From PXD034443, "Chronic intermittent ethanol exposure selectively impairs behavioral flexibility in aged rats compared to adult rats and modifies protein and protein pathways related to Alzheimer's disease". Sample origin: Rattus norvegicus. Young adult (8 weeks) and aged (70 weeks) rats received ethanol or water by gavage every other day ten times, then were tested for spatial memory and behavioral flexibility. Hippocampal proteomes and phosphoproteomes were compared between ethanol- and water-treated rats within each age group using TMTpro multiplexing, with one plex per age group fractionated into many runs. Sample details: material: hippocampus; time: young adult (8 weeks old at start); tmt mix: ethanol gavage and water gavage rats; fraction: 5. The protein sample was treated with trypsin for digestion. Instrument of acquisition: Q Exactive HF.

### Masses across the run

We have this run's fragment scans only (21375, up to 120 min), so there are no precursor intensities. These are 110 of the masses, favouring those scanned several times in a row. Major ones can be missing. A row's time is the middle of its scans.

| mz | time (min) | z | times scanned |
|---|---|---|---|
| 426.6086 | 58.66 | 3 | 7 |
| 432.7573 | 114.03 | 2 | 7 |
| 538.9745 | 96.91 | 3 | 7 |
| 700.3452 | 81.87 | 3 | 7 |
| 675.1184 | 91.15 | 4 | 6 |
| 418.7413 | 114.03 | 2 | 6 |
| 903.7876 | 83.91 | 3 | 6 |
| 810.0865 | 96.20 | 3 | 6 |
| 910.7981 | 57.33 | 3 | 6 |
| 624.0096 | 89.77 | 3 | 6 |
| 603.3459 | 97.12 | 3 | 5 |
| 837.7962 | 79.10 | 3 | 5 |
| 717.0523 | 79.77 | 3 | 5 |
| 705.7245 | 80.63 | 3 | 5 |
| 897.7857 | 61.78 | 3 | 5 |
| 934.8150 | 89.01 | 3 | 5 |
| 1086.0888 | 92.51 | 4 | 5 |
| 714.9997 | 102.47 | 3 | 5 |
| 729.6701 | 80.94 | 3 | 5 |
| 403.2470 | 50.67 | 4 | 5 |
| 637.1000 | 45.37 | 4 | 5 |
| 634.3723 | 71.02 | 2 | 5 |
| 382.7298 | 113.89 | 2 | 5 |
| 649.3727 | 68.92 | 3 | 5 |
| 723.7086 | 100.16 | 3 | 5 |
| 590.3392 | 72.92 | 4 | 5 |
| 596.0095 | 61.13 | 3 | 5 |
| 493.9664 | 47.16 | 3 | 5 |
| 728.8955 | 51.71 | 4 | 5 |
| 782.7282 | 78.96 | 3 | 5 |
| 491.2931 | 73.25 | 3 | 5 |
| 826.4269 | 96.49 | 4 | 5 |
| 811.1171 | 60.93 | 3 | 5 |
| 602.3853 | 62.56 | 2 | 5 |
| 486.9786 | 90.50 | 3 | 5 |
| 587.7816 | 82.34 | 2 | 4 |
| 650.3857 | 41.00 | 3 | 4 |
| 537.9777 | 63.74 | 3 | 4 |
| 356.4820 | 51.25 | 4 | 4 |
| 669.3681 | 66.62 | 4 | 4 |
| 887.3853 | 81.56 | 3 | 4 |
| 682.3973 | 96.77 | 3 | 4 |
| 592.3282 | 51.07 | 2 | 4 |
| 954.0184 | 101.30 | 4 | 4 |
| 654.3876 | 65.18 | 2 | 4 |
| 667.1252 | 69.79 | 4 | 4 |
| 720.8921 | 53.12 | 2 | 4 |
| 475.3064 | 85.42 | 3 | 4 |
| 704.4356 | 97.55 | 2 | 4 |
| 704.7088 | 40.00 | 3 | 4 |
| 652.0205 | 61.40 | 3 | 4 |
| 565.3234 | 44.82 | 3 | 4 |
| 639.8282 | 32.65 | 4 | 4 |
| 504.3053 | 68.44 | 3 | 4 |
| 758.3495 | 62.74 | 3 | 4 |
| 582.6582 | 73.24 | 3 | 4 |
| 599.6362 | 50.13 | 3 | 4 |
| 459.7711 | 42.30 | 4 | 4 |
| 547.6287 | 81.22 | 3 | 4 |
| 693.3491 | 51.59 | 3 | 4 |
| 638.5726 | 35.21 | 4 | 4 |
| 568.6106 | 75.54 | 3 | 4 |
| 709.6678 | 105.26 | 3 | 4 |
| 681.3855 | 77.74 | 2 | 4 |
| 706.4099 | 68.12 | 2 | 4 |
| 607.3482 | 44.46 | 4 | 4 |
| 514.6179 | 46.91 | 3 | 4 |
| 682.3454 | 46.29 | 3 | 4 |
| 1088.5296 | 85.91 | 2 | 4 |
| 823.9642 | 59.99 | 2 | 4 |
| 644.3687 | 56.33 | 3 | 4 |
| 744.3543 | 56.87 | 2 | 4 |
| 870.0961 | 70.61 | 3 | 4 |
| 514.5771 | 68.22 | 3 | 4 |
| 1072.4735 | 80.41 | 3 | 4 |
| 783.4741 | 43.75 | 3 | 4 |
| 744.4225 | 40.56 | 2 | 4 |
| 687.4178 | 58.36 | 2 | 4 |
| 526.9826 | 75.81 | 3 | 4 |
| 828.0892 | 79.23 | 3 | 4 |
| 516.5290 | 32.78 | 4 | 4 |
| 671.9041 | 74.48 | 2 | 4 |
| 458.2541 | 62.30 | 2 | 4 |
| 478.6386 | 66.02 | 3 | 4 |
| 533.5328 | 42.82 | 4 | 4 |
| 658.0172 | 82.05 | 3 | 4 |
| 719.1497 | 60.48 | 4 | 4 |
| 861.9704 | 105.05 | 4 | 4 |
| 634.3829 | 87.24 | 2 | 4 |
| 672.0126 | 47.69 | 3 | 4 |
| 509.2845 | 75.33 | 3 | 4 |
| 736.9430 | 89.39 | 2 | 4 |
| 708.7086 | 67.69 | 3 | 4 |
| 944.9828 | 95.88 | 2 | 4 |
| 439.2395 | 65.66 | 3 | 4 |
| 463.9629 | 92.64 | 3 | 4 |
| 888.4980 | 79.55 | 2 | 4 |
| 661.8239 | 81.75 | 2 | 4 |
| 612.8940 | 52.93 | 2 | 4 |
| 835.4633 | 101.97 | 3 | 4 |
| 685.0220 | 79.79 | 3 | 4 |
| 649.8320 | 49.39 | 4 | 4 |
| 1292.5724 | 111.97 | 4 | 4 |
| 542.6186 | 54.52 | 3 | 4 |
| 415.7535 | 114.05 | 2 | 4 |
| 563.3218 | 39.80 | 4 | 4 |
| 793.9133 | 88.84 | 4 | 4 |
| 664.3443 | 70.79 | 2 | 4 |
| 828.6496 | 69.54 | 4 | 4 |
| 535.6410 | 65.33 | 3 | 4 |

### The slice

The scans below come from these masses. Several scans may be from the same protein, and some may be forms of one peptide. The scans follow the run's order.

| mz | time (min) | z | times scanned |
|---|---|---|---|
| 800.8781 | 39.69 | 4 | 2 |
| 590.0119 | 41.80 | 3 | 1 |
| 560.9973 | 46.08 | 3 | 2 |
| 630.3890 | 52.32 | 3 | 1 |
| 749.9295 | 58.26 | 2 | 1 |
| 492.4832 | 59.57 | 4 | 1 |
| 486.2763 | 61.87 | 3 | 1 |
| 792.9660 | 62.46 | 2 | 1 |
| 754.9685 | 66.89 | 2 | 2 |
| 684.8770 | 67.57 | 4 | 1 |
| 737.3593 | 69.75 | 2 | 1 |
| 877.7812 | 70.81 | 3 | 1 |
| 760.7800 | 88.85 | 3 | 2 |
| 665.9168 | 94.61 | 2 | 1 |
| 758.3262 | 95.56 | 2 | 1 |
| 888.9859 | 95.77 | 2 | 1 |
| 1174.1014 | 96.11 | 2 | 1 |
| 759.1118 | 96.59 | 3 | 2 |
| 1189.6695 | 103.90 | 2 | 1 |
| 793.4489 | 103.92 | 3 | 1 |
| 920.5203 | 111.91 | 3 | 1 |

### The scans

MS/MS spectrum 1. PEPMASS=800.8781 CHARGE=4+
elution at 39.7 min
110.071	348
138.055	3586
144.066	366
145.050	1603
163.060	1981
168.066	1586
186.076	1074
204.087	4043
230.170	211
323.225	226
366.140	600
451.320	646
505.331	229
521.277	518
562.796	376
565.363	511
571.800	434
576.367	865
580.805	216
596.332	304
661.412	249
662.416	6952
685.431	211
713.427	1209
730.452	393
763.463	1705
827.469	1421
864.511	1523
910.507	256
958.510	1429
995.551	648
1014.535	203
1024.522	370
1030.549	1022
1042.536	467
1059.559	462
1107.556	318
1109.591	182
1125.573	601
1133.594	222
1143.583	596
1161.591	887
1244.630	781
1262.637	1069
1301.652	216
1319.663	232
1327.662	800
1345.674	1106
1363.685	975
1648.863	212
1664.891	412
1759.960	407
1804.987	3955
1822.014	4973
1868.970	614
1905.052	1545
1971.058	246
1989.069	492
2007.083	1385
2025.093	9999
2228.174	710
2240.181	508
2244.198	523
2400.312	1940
Peptide: [TMTpro]-SIAHN[Glycan:HexNAc2Hex6]MTTPNK[TMTpro] [probable, 90%]
Marked peaks:
Y1	2025.093
y3	662.416
Y0	1822.014
HexNAc	204.087
HexNAc fragment	138.055
y4	763.463
HexNAc-2H2O	168.066
y5	864.511
b6	958.510
b5	827.469
b4	713.427
HexNAc-H2O	186.076
b3	576.367
Y2	2228.174
y6	995.551
y1	451.320
HexHexNAc	366.140
b8-NH3	1143.583
b7-H2O²⁺	521.277
y2	565.363
b7-NH3	1042.536
b7	1059.559
b8-H2O²⁺	571.800
HexNAc fragment	144.066
imm(H)	110.071
b2	505.331
b8²⁺	580.805
a4	685.431
y7	1109.591

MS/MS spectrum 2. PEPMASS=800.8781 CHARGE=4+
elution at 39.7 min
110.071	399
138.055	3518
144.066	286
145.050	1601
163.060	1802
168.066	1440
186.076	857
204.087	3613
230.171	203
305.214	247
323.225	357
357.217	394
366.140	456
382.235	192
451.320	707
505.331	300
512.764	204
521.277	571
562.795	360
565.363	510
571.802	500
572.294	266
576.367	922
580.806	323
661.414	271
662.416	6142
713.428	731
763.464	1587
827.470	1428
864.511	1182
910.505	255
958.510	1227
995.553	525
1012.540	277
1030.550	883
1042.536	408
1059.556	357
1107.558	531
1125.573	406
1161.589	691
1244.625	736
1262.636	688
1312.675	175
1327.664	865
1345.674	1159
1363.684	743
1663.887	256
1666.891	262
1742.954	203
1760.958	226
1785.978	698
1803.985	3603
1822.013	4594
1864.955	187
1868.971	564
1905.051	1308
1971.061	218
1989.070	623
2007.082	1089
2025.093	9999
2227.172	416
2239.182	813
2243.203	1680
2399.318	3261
Peptide: [TMTpro]-SIAHN[Glycan:HexNAc2Hex6]MTTPNK[TMTpro] [probable, 90%]
Marked peaks:
Y1	2025.093
y3	662.416
Y0	1822.013
HexNAc	204.087
HexNAc fragment	138.055
y4	763.464
HexNAc-2H2O	168.066
b5	827.470
b6	958.510
y5	864.511
b3	576.367
HexNAc-H2O	186.076
b4	713.428
y1	451.320
b7-H2O²⁺	521.277
y6	995.553
y2	565.363
b8-H2O²⁺	571.802
HexHexNAc	366.140
b7-NH3	1042.536
imm(H)	110.071
b4²⁺	357.217
b7	1059.556
b8²⁺	580.806
b2	505.331
HexNAc fragment	144.066
b8-NH3²⁺	572.294
cleaved tag	305.214
y4²⁺	382.235

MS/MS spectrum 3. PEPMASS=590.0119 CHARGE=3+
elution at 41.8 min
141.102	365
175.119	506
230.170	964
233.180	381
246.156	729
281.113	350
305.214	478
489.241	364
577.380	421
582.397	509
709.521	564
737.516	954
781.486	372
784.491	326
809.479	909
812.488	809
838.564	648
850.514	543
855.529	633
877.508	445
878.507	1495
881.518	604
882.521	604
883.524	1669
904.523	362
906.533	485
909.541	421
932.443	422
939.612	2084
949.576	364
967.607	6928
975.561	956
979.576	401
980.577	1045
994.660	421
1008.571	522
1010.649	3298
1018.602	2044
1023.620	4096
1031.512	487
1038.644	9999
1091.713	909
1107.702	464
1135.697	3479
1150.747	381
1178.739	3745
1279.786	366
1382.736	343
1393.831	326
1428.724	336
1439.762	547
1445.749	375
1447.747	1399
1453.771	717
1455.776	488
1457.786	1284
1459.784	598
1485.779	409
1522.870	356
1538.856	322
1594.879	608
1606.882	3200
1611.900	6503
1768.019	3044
Peptide: [TMTpro]-K[TMTpro]VSNLENEAR [probable, 90%]
Marked peaks:
p	1768.019
b1	737.516
y2	246.156
a1	709.521
y1	175.119
y9	1031.512
cleaved tag	305.214
y8	932.443
b5	1150.747
b6	1279.786
y4	489.241
b8	1522.870
b7	1393.831

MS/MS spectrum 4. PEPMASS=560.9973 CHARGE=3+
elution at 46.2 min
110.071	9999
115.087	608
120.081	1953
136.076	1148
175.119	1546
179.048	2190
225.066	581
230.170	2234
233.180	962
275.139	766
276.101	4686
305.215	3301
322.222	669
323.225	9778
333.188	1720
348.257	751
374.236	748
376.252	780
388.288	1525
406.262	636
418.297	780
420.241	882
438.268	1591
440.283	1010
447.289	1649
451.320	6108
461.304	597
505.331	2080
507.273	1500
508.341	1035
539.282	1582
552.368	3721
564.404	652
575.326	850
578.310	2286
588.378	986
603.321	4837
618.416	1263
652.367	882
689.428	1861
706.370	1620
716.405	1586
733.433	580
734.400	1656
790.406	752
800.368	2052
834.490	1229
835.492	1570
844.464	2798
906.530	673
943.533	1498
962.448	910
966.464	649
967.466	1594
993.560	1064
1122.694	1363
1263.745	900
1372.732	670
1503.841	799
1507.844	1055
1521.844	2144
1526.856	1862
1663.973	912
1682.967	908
Peptide: [TMTpro]-TVLTDASHTK[TMTpro] [secure, 99%]
Marked peaks:
imm(H)	110.071
y1	451.320
y2	552.368
cleaved tag	305.215
b2	505.331
y3	689.428
b3	618.416
b5	834.490
b1	406.262

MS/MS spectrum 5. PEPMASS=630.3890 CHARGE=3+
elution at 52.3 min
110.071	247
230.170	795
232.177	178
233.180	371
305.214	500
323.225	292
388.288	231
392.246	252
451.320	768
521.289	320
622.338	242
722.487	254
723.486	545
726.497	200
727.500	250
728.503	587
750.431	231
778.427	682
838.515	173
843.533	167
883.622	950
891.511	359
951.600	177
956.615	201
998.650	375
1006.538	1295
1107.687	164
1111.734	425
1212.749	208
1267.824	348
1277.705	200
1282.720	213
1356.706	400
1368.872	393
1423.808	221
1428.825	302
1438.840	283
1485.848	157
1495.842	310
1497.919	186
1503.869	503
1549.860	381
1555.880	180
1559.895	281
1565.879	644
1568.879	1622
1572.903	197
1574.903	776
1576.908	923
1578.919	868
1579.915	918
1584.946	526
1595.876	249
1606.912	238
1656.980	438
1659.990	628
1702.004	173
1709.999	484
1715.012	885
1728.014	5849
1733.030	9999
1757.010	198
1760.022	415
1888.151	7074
Peptide: [TMTpro]-SETGVLDK[TMTpro]K[TMTpro] [probable, 90%]
Marked peaks:
b7	1006.538
y2	883.622
y1	451.320
b5	778.427
cleaved tag	305.214
y4	1111.734
y7	1368.872
y3	998.650
b6	891.511
y6	1267.824
b2	521.289
b8	1438.840
b1	392.246
b3	622.338
a5	750.431
y8	1497.919

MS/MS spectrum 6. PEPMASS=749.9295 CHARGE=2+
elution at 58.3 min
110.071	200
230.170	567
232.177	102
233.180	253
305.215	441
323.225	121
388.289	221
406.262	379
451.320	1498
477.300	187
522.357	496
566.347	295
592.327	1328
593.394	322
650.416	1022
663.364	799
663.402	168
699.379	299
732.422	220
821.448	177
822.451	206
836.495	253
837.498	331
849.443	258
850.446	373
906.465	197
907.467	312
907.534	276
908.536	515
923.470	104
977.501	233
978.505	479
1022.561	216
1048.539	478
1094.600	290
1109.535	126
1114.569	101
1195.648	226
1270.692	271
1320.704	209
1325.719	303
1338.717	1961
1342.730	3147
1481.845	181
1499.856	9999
Peptide: [TMTpro]-TADAWGAAK[TMTpro] [secure, 99%]
Marked peaks:
y1	451.320
b3	592.327
y4	650.416
b4	663.364
y2	522.357
b8	1048.539
cleaved tag	305.215
b1	406.262
y3	593.394
y6	907.534
b5	849.443
y5	836.495
b7	977.501
y7	1022.561
b6	906.465
b2	477.300
a5	821.448

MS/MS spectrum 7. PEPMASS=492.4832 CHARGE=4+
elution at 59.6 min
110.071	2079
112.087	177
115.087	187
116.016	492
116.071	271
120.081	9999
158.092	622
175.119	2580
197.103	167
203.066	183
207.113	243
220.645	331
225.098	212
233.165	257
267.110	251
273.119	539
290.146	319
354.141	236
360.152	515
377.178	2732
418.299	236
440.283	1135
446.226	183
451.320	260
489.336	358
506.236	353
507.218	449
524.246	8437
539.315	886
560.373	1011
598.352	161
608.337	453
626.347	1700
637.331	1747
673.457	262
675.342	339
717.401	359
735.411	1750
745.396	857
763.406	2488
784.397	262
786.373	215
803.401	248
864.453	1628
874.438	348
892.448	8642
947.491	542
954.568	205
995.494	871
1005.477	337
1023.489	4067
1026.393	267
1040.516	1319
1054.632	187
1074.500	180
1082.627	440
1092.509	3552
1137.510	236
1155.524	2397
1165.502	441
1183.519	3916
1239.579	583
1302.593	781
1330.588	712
Peptide: [TMTpro]-YASHEMC[Carbamidomethyl]FLFSDR [secure, 99%]
Marked peaks:
imm(F)	120.081
b5	892.448
y4	524.246
b6	1023.489
b7	1183.519
y3	377.178
y1	175.119
b4	763.406
a7	1155.524
imm(H)	110.071
a4	735.411
y5	637.331
b3	626.347
a5	864.453
a1	440.283
b2	539.315
a6	995.494
b4-H2O	745.396
a8	1302.593
b8	1330.588
y1-NH3	158.092
y2-NH3	273.119
y3-NH3	360.152
b3-H2O	608.337
y4-NH3	507.218
b7-H2O	1165.502
y4-H2O	506.236
b5-H2O	874.438
b6-H2O	1005.477
y2	290.146
y6	784.397
internal HE	267.110
internal SHE	354.141
internal SH	225.098
internal SD	203.066
imm(R-NH3)	112.087
internal SH-CO	197.103
a3	598.352

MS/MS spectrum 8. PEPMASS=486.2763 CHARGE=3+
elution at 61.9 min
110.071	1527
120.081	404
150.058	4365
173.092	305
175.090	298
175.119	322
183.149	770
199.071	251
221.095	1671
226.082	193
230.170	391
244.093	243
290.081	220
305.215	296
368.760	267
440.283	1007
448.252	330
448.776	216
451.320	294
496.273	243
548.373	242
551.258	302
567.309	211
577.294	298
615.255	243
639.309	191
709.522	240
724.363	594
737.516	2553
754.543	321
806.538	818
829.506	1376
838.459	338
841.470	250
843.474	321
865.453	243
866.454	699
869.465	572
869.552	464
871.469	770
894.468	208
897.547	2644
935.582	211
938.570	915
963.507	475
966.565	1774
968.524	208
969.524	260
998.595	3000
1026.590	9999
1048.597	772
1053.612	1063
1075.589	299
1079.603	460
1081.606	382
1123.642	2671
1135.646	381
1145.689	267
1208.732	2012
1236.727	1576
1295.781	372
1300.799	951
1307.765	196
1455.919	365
Peptide: [TMTpro]-K[TMTpro]C[Carbamidomethyl]EPIAM [secure, 98%]
Marked peaks:
b3	1026.590
y1	150.058
a3	998.595
b4	1123.642
b2	897.547
b1	737.516
a5	1208.732
y2	221.095
b5	1236.727
a2	869.552
cleaved tag	305.215
a1	709.522
internal C[Carbamidomethyl]E	290.081
b6	1307.765

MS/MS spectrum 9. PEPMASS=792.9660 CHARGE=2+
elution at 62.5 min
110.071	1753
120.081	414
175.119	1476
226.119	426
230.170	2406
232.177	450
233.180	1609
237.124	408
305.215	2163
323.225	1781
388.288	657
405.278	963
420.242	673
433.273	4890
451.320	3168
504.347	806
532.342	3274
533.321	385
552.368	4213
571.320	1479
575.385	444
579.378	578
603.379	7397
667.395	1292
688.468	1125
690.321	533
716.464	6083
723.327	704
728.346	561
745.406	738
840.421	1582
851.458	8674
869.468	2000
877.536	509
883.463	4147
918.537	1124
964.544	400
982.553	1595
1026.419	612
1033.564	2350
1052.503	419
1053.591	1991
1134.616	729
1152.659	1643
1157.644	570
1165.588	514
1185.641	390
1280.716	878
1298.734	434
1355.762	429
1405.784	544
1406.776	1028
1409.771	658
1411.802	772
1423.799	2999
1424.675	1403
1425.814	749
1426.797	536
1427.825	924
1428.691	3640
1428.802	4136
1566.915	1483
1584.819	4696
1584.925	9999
Peptide: [TMTpro]-QVALW[Oxidation]DTK[TMTpro] [probable, 90%]
Marked peaks:
p	1584.925
y4-H2O	851.458
b3	603.379
b4	716.464
b1	433.273
y2	552.368
b2	532.342
y1	451.320
b6	1033.564
cleaved tag	305.215
y4	869.468
y6	1053.591
y7	1152.659
y5	982.553
y3	667.395
a4	688.468
b5	918.537
a1	405.278
a2	504.347
b7	1134.616
a3	575.385
y5-H2O	964.544

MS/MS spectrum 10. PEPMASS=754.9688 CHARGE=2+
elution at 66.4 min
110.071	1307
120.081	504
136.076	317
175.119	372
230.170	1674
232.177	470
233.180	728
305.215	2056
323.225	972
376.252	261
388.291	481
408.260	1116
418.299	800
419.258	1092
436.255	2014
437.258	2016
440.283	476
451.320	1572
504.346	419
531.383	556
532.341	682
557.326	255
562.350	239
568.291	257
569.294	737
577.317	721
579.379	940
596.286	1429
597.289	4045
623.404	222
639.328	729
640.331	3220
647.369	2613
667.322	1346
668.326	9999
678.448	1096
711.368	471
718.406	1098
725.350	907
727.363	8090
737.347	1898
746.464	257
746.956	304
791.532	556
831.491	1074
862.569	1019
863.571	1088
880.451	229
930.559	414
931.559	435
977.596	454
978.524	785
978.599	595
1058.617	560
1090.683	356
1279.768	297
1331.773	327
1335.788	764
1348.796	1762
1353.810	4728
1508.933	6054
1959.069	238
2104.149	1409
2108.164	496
Peptide: [TMTpro]-NLN[Deamidated]AIVQK[TMTpro] [secure, 99%]
Marked peaks:
p	1508.933
b3	647.369
cleaved tag	305.215
y1	451.320
b4	718.406
y3	678.448
b1	419.258
y5 iso1	863.571
b5	831.491
y5	862.569
y2	579.379
b2	532.341
b7	1058.617
y4	791.532
y6	977.596
b6 iso1	931.559
a2	504.346
b6	930.559
y7	1090.683
y2-NH3	562.350

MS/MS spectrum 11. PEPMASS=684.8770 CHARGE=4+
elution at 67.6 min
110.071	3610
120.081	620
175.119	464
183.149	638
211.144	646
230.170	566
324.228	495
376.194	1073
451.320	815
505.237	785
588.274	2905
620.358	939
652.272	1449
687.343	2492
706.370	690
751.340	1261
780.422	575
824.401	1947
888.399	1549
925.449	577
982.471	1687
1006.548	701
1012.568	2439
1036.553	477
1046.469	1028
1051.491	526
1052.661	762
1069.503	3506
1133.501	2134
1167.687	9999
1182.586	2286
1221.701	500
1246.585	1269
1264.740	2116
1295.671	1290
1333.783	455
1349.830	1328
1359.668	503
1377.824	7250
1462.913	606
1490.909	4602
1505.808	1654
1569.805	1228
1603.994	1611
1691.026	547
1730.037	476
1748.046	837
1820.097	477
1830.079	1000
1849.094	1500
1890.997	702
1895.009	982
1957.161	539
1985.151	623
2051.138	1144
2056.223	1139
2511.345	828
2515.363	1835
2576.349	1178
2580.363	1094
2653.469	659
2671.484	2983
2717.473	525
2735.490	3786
Peptide: [TMTpro]-SLDK[TMTpro]DPLLLSGTHVM[Oxidation]EGSGR [secure, 99%]
Marked peaks:
b5	1167.687
b7	1377.824
b8	1490.909
imm(H)	110.071
y11-CH4SO	1069.503
y6-CH4SO	588.274
y7-CH4SO	687.343
y12-CH4SO	1182.586
y11	1133.501
b6	1264.740
y8-CH4SO	824.401
y10-CH4SO	982.471
y15-CH4SO	1505.808
b9	1603.994
y8	888.399
b12	1849.094
y6	652.272
a7	1349.830
y13-CH4SO	1295.671
y12	1246.585
y7	751.340
y15	1569.805
y4	376.194
y10	1046.469
b3	620.358
b11	1748.046
y5	505.237
b4	1052.661
internal PL	211.144
internal PL-CO	183.149
a8	1462.913
y9-CH4SO	925.449
b10	1691.026
y13	1359.668
internal PLL	324.228
b11-H2O	1730.037
y1	175.119

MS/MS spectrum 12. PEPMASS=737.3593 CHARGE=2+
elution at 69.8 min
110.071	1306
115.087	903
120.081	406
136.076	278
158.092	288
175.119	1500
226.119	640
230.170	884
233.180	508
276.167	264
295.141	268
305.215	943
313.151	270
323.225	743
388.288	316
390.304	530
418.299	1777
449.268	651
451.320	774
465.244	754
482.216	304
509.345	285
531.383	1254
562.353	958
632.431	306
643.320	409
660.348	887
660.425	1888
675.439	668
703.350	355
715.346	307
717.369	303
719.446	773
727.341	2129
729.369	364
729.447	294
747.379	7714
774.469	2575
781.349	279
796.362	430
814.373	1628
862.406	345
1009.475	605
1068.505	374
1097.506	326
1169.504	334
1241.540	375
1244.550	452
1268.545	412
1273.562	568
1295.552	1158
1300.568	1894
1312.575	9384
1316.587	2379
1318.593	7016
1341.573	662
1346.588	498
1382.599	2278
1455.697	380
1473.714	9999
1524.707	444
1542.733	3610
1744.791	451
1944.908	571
Peptide: [TMTpro]-C[Carbamidomethyl]FDSPWTTR [secure, 99%]
Marked peaks:
p	1473.714
y6	747.379
b3	727.341
b4	814.373
y1	175.119
cleaved tag	305.215
y5	660.348
b1	465.244
y8	1009.475
b4-H2O	796.362
y5-NH3	643.320
imm(F)	120.081
y6-H2O	729.369
y7	862.406
b6	1097.506
y1-NH3	158.092
y2	276.167

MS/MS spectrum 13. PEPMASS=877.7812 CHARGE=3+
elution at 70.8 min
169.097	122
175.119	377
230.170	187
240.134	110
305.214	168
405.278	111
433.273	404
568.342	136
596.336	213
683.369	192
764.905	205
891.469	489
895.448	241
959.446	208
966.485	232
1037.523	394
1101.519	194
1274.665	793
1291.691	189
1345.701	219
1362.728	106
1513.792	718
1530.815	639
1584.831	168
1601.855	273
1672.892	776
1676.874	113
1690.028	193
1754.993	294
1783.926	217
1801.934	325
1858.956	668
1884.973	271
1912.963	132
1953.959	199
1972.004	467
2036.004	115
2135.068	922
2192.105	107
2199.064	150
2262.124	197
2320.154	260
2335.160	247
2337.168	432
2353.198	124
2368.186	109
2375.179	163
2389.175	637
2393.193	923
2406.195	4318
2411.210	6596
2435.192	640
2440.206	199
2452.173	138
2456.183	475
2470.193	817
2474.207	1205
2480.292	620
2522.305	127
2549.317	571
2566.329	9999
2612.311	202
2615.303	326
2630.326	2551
Peptide: [TMTpro]-QYSM[Oxidation]EAAPAAPFRPSQGFLSR [secure, 99%]
Marked peaks:
y20-CH4SO	2135.068
y11-NH3	1274.665
y16	1672.892
y14-NH3	1513.792
y14	1530.815
y8	891.469
y19-CH4SO	1972.004
b1	433.273
b7-CH4SO	1037.523
y1	175.119
y17	1801.934
y15	1601.855
y18-CH4SO	1884.973
b5-CH4SO	895.448
b6-CH4SO	966.485
y12-NH3	1345.701
y17-H2O	1783.926
b2	596.336
b5	959.446
b20-NH3	2440.206
b7	1101.519
b3	683.369
y11	1291.691
cleaved tag	305.214
y15-NH3	1584.831
y20	2199.064
a2	568.342
y19	2036.004
b13-CH4SO	1676.874
a1	405.278
y12	1362.728

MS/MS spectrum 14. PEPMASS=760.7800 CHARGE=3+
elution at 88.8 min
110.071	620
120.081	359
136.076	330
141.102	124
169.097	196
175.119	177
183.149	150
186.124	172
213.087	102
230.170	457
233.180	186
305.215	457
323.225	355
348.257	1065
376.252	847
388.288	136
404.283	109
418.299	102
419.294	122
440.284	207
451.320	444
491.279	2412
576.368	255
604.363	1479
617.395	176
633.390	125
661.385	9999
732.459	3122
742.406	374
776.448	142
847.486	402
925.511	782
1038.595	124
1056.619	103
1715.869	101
Peptide: no confident match

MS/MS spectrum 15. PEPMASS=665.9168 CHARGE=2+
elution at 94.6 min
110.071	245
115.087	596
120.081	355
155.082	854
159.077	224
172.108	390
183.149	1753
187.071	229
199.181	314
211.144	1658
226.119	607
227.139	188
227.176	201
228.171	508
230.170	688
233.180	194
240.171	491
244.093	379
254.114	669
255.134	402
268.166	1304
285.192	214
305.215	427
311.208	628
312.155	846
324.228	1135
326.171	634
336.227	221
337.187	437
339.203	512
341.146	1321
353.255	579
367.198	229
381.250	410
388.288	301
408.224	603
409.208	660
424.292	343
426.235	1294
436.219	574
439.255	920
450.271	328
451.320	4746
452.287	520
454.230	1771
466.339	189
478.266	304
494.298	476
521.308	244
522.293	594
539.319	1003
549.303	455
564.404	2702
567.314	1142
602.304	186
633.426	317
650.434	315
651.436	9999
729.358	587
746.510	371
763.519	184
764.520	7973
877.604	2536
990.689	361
Peptide: DAGPLLISLK[TMTpro] [secure, 99%]
Marked peaks:
y3	651.436
y4	764.520
y1	451.320
y2	564.404
y5	877.604
b5	454.230
internal PL-CO	183.149
internal PL	211.144
b4	341.146
internal GPL	268.166
a5	426.235
b6	567.314
internal PLL	324.228
a6	539.319
internal GP	155.082
internal AGP	226.119
b5-H2O	436.219
internal AGPL	339.203
b6-H2O	549.303
cleaved tag	305.215
internal GPLL	381.250
b3	244.093
y4-H2O	746.510
y6	990.689
y3-H2O	633.426
internal LL-CO	199.181
b2	187.071
a2	159.077
internal LL	227.176

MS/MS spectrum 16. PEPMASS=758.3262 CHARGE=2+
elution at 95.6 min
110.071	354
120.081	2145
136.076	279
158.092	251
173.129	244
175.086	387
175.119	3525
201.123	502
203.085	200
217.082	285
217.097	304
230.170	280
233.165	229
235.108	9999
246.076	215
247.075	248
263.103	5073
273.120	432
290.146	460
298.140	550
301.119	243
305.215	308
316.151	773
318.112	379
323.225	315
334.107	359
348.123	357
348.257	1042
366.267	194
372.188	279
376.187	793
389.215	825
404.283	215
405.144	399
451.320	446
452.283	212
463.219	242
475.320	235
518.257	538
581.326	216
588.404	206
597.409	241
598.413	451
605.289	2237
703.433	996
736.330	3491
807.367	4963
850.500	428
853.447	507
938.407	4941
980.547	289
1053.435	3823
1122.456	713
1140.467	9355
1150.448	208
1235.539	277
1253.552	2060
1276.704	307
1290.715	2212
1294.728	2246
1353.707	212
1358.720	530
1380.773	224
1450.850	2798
Peptide: DFLSDMAMSEVDR [secure, 99%]
Marked peaks:
a2	235.108
y10	1140.467
b2	263.103
y7	807.367
y8	938.407
y9	1053.435
y1	175.119
y6	736.330
y5	605.289
imm(F)	120.081
y11	1253.552
y3	389.215
b3	376.187
internal LSD	316.151
y10-H2O	1122.456
internal LSD-H2O	298.140
y4	518.257
internal LS	201.123
y2	290.146
y2-NH3	273.120
internal SDMA	405.144
internal DMA	318.112
internal SDM	334.107
internal MSE	348.123
internal SE	217.082
y3-NH3	372.188
y11-H2O	1235.539
y1-NH3	158.092
internal DM	247.075
internal LS-CO	173.129
b4	463.219
internal MA	203.085

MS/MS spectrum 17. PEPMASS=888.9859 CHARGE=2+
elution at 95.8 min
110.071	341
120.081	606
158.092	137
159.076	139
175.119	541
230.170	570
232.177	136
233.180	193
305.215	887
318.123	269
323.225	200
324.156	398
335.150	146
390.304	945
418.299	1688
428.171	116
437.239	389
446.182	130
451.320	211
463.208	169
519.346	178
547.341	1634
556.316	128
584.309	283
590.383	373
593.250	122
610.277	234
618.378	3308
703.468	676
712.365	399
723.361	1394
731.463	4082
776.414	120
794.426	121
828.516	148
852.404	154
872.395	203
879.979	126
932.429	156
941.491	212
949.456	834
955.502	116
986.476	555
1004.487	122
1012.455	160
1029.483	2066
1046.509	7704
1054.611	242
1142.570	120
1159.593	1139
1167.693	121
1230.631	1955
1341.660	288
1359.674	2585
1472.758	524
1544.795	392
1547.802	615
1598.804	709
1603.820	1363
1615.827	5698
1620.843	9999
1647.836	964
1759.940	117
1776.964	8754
Peptide: [TMTpro]-IEALPPELFQC[Carbamidomethyl]R [secure, 99%]
Marked peaks:
p	1776.964
y8	1046.509
b4	731.463
b3	618.378
y11	1359.674
y8-NH3	1029.483
y10	1230.631
b1	418.299
b2	547.341
y5	723.361
y9	1159.593
a1	390.304
cleaved tag	305.215
y7	949.456
a4	703.468
imm(F)	120.081
y1	175.119
internal PPELFQ	712.365
internal PPE	324.156
internal LPPE	437.239
a3	590.383
y11-H2O	1341.660
internal PPELF	584.309
y2-NH3	318.123
b7	1054.611
y4	610.277
a2	519.346
y3	463.208
y7-NH3	932.429
y6	852.404
b5	828.516
y2	335.150
y1-NH3	158.092
y3-NH3	446.182
p-H2O²⁺	879.979
y4-NH3	593.250
b8	1167.693
y9-NH3	1142.570

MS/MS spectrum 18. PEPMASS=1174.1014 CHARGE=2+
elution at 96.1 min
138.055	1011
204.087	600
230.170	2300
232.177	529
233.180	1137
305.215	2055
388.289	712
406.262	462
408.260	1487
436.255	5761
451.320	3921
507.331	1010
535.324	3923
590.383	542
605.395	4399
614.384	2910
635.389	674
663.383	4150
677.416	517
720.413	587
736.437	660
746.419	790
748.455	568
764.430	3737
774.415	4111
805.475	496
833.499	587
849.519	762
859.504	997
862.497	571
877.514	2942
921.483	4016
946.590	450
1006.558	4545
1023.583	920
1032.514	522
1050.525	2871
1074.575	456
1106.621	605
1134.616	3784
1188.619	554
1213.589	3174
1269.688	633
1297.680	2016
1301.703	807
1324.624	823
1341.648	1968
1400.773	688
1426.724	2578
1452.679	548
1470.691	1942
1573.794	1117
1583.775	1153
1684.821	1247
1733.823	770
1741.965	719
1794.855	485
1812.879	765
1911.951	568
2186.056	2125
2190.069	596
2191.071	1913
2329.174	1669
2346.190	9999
Peptide: [TMTpro]-MVQTLEQYEFC[Carbamidomethyl]YK[TMTpro] [secure, 99%]
Marked peaks:
b1	436.255
b6	1006.558
b3	663.383
y3	774.415
y4	921.483
b2	535.324
y1	451.320
b7	1134.616
b4	764.430
y6	1213.589
b5	877.514
y2	614.384
y5	1050.525
b9	1426.724
cleaved tag	305.215
b8	1297.680
y7	1341.648
y8	1470.691
a1	408.260
y10	1684.821
y9	1583.775
b10	1573.794
a2	507.331
b5-H2O	859.504
y7-NH3	1324.624
b4-H2O	746.419
b11	1733.823
y11	1812.879
a5	849.519
a3	635.389
a4	736.437
a8	1269.688
a7	1106.621
y12	1911.951
y8-H2O	1452.679
y5-H2O	1032.514

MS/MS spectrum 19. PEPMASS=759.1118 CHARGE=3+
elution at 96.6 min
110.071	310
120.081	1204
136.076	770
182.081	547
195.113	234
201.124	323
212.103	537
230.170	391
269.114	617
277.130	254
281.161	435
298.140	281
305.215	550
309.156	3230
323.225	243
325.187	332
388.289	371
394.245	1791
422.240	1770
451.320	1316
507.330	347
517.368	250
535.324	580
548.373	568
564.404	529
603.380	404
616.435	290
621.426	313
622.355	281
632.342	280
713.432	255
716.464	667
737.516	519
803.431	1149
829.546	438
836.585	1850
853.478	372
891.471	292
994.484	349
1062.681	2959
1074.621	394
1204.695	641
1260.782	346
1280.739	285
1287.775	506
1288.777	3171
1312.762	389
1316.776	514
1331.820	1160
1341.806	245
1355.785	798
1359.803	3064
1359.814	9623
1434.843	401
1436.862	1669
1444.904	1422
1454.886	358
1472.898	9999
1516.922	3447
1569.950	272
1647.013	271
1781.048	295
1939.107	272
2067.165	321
Peptide: [TMTpro]-K[TMTpro]VPEPEAIPPNILSY [secure, 99%]
Marked peaks:
b8	1472.898
b7	1359.814
internal PPN	309.156
b6	1288.777
b4	1062.681
b2	836.585
internal IPPN	422.240
a8	1444.904
a7	1331.820
y7	803.431
imm(Y)	136.076
y2	269.114
internal PPNIL	535.324
cleaved tag	305.215
y1	182.081
internal PN	212.103
b1	737.516
b8-H2O	1454.886
a6	1260.782
internal PNI	325.187
internal LS	201.124
b11	1781.048
internal PPNILS	622.355
internal PEA	298.140
b9	1569.950
b7-H2O	1341.806
internal PP	195.113

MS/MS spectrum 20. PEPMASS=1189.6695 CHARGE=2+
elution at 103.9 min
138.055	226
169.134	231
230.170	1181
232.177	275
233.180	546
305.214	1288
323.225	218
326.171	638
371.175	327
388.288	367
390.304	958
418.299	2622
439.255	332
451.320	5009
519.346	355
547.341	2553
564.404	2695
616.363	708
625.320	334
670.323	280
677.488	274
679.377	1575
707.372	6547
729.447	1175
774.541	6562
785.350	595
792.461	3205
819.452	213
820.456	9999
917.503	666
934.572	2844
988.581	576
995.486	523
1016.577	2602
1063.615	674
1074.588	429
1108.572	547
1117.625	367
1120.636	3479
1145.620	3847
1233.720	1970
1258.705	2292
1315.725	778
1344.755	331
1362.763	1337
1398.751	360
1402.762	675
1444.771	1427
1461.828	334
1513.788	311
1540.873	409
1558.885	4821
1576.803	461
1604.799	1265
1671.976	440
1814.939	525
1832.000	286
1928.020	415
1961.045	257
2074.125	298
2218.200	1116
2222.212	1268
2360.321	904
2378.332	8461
Peptide: [TMTpro]-LEC[Carbamidomethyl]LPVELGEC[Carbamidomethyl]PLLK[TMTpro] [secure, 99%]
Marked peaks:
b4	820.456
p	2378.332
y4	774.541
b3	707.372
y1	451.320
y11	1558.885
b7	1145.620
y7	1120.636
a4	792.461
y5	934.572
y2	564.404
b1	418.299
b6	1016.577
b2	547.341
b8	1258.705
y8	1233.720
a3	679.377
b10	1444.771
y9	1362.763
cleaved tag	305.214
b11	1604.799
a1	390.304
b9	1315.725
y6	1063.615
b5	917.503
internal PVE	326.171
a6	988.581
b13	1814.939
a11	1576.803
y12	1671.976
b14	1928.020
y11-H2O	1540.873
a7	1117.625
a2	519.346
internal PVELGE	625.320
y10	1461.828
internal LPVE	439.255
y9-H2O	1344.755
internal C[Carbamidomethyl]LP	371.175
y13	1832.000
y3	677.488
y14	1961.045

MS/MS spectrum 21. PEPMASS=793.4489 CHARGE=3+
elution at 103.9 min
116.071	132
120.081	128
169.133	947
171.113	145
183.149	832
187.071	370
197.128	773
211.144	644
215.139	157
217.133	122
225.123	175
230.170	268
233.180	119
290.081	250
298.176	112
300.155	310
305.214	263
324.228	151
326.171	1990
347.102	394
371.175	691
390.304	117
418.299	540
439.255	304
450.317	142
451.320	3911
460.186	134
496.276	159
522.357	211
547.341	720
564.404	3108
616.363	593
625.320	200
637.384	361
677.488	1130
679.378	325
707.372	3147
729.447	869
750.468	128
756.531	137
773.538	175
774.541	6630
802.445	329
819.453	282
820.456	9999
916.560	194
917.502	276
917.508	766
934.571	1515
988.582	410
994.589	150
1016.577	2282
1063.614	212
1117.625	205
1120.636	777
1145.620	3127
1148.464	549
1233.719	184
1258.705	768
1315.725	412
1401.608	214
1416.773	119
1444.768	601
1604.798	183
Same neutral mass as scan 20, in a different charge state and at about the same time. Recurring here: that scan's y1, y2, y3, y4, y5, y6, y7 and y8.
Peptide: [TMTpro]-LEC[Carbamidomethyl]LPVELGEC[Carbamidomethyl]PLLK[TMTpro] [secure, 99%]
Marked peaks:
b4	820.456
y4	774.541
y1	451.320
b3	707.372
b7	1145.620
y2	564.404
b6	1016.577
internal PVE	326.171
y5	934.571
y3	677.488
internal PV-CO	169.133
internal LP-CO	183.149
y7	1120.636
internal PV	197.128
b8	1258.705
b5	917.508
b2	547.341
internal C[Carbamidomethyl]LP	371.175
internal LP	211.144
b10	1444.768
b1	418.299
b9	1315.725
a6	988.582
internal GEC[Carbamidomethyl]	347.102
internal GE	187.071
b4-H2O	802.445
a3	679.378
internal ELG	300.155
internal LPVE	439.255
cleaved tag	305.214
internal EC[Carbamidomethyl]	290.081
y6	1063.614
a7	1117.625
internal PVELGE	625.320
y8	1233.719
b11	1604.798
internal PVELG	496.276
internal PLL	324.228
internal LG	171.113
y4-H2O	756.531
internal LGEC[Carbamidomethyl]	460.186
a10	1416.773
a1	390.304

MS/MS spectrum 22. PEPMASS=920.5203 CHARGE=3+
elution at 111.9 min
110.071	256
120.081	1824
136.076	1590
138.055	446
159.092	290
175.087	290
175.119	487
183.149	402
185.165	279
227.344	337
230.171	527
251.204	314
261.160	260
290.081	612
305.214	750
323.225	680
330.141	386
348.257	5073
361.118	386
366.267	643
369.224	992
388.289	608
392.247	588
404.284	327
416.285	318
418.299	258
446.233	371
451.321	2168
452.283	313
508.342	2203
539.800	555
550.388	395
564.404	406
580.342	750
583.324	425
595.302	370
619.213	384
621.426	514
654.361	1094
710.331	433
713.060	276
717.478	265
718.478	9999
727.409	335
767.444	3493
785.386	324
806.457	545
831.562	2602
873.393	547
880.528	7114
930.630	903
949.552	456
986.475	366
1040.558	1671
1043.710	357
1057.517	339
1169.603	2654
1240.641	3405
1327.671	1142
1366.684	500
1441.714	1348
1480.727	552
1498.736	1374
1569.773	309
Peptide: [TMTpro]-FMALIC[Carbamidomethyl]EASGGGAFLVLPLGK[TMTpro] [secure, 99%]
Marked peaks:
y4	718.478
b5	880.528
b4	767.444
b8	1240.641
b7	1169.603
y5	831.562
y2	508.342
y1	451.321
imm(F)	120.081
b6	1040.558
b12	1498.736
b11	1441.714
b9	1327.671
b3	654.361
y6	930.630
cleaved tag	305.214
internal C[Carbamidomethyl]E	290.081
b12-H2O	1480.727
y3	621.426
b10-H2O	1366.684
b2	583.324
internal C[Carbamidomethyl]EA	361.118
y7	1043.710
y5²⁺	416.285
b1	452.283
b13	1569.773
internal FL	261.160

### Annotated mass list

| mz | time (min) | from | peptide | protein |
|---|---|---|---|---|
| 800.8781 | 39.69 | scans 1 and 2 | [TMTpro]-SIAHN[Glycan:HexNAc2Hex6]MTTPNK[TMTpro] | Gabra5 (or a close relative) |
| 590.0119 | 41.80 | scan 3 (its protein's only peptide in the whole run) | [TMTpro]-K[TMTpro]VSNLENEAR | Lamc1 (rests on one peptide) |
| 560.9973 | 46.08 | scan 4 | [TMTpro]-TVLTDASHTK[TMTpro] | Adgrb3 |
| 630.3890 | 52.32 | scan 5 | [TMTpro]-SETGVLDK[TMTpro]K[TMTpro] | Lrrc8a |
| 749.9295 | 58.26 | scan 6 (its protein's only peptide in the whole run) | [TMTpro]-TADAWGAAK[TMTpro] | Epn2 (rests on one peptide) |
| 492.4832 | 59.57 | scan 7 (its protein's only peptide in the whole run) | [TMTpro]-YASHEMC[Carbamidomethyl]FLFSDR | Adsl (rests on one peptide) |
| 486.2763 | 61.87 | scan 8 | [TMTpro]-K[TMTpro]C[Carbamidomethyl]EPIAM | Coro1a |
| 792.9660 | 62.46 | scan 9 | [TMTpro]-QVALW[Oxidation]DTK[TMTpro] | Coro1a |
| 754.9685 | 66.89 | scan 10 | [TMTpro]-NLN[Deamidated]AIVQK[TMTpro] | Coro1a |
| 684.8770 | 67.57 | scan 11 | [TMTpro]-SLDK[TMTpro]DPLLLSGTHVM[Oxidation]EGSGR | Atp2b1 |
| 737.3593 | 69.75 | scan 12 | [TMTpro]-C[Carbamidomethyl]FDSPWTTR | Lrrc8a (or a close relative) |
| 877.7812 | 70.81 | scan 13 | [TMTpro]-QYSM[Oxidation]EAAPAAPFRPSQGFLSR | Syngap1 |
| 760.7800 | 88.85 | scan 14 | unlabelled | - |
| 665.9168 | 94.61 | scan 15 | DAGPLLISLK[TMTpro] | Coro1a |
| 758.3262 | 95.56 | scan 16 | DFLSDMAMSEVDR | Syngap1 |
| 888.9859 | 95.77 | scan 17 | [TMTpro]-IEALPPELFQC[Carbamidomethyl]R | Lrrc8a |
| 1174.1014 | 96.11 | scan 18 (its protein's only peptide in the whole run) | [TMTpro]-MVQTLEQYEFC[Carbamidomethyl]YK[TMTpro] | Ptpre (rests on one peptide) |
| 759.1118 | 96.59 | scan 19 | [TMTpro]-K[TMTpro]VPEPEAIPPNILSY | Atp2b1 |
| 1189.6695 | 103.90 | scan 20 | [TMTpro]-LEC[Carbamidomethyl]LPVELGEC[Carbamidomethyl]PLLK[TMTpro] | Lrrc8a |
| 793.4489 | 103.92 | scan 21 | [TMTpro]-LEC[Carbamidomethyl]LPVELGEC[Carbamidomethyl]PLLK[TMTpro] | Lrrc8a |
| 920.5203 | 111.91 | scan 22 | [TMTpro]-FMALIC[Carbamidomethyl]EASGGGAFLVLPLGK[TMTpro] | Coro1a |

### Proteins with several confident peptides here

- Scans 5, 12, 17, 20 and 21: 4 peptides of Volume-regulated anion channel subunit LRRC8A (Lrrc8a, Q4V8I7). These scans cover residues 163-171, 227-235, 720-731 and 766-780 of its 810 residues. 1 of the peptides could also come from a close relative.
- Scans 8, 9, 10, 15 and 22: 5 peptides of Coronin-1A (Coro1a, Q91ZN1). These scans cover residues 46-66, 246-253, 344-350, 384-393 and 439-446 of its 461 residues.
- Scans 11 and 19: 2 peptides of Plasma membrane calcium-transporting ATPase 1 (Atp2b1, P11505). These scans cover residues 253-272 and 499-513 of its 1220 residues.
- Scans 13 and 16: 2 peptides of Ras/Rap GTPase-activating protein SynGAP (Syngap1, Q9QUH6). These scans cover residues 115-135 and 463-475 of its 1308 residues.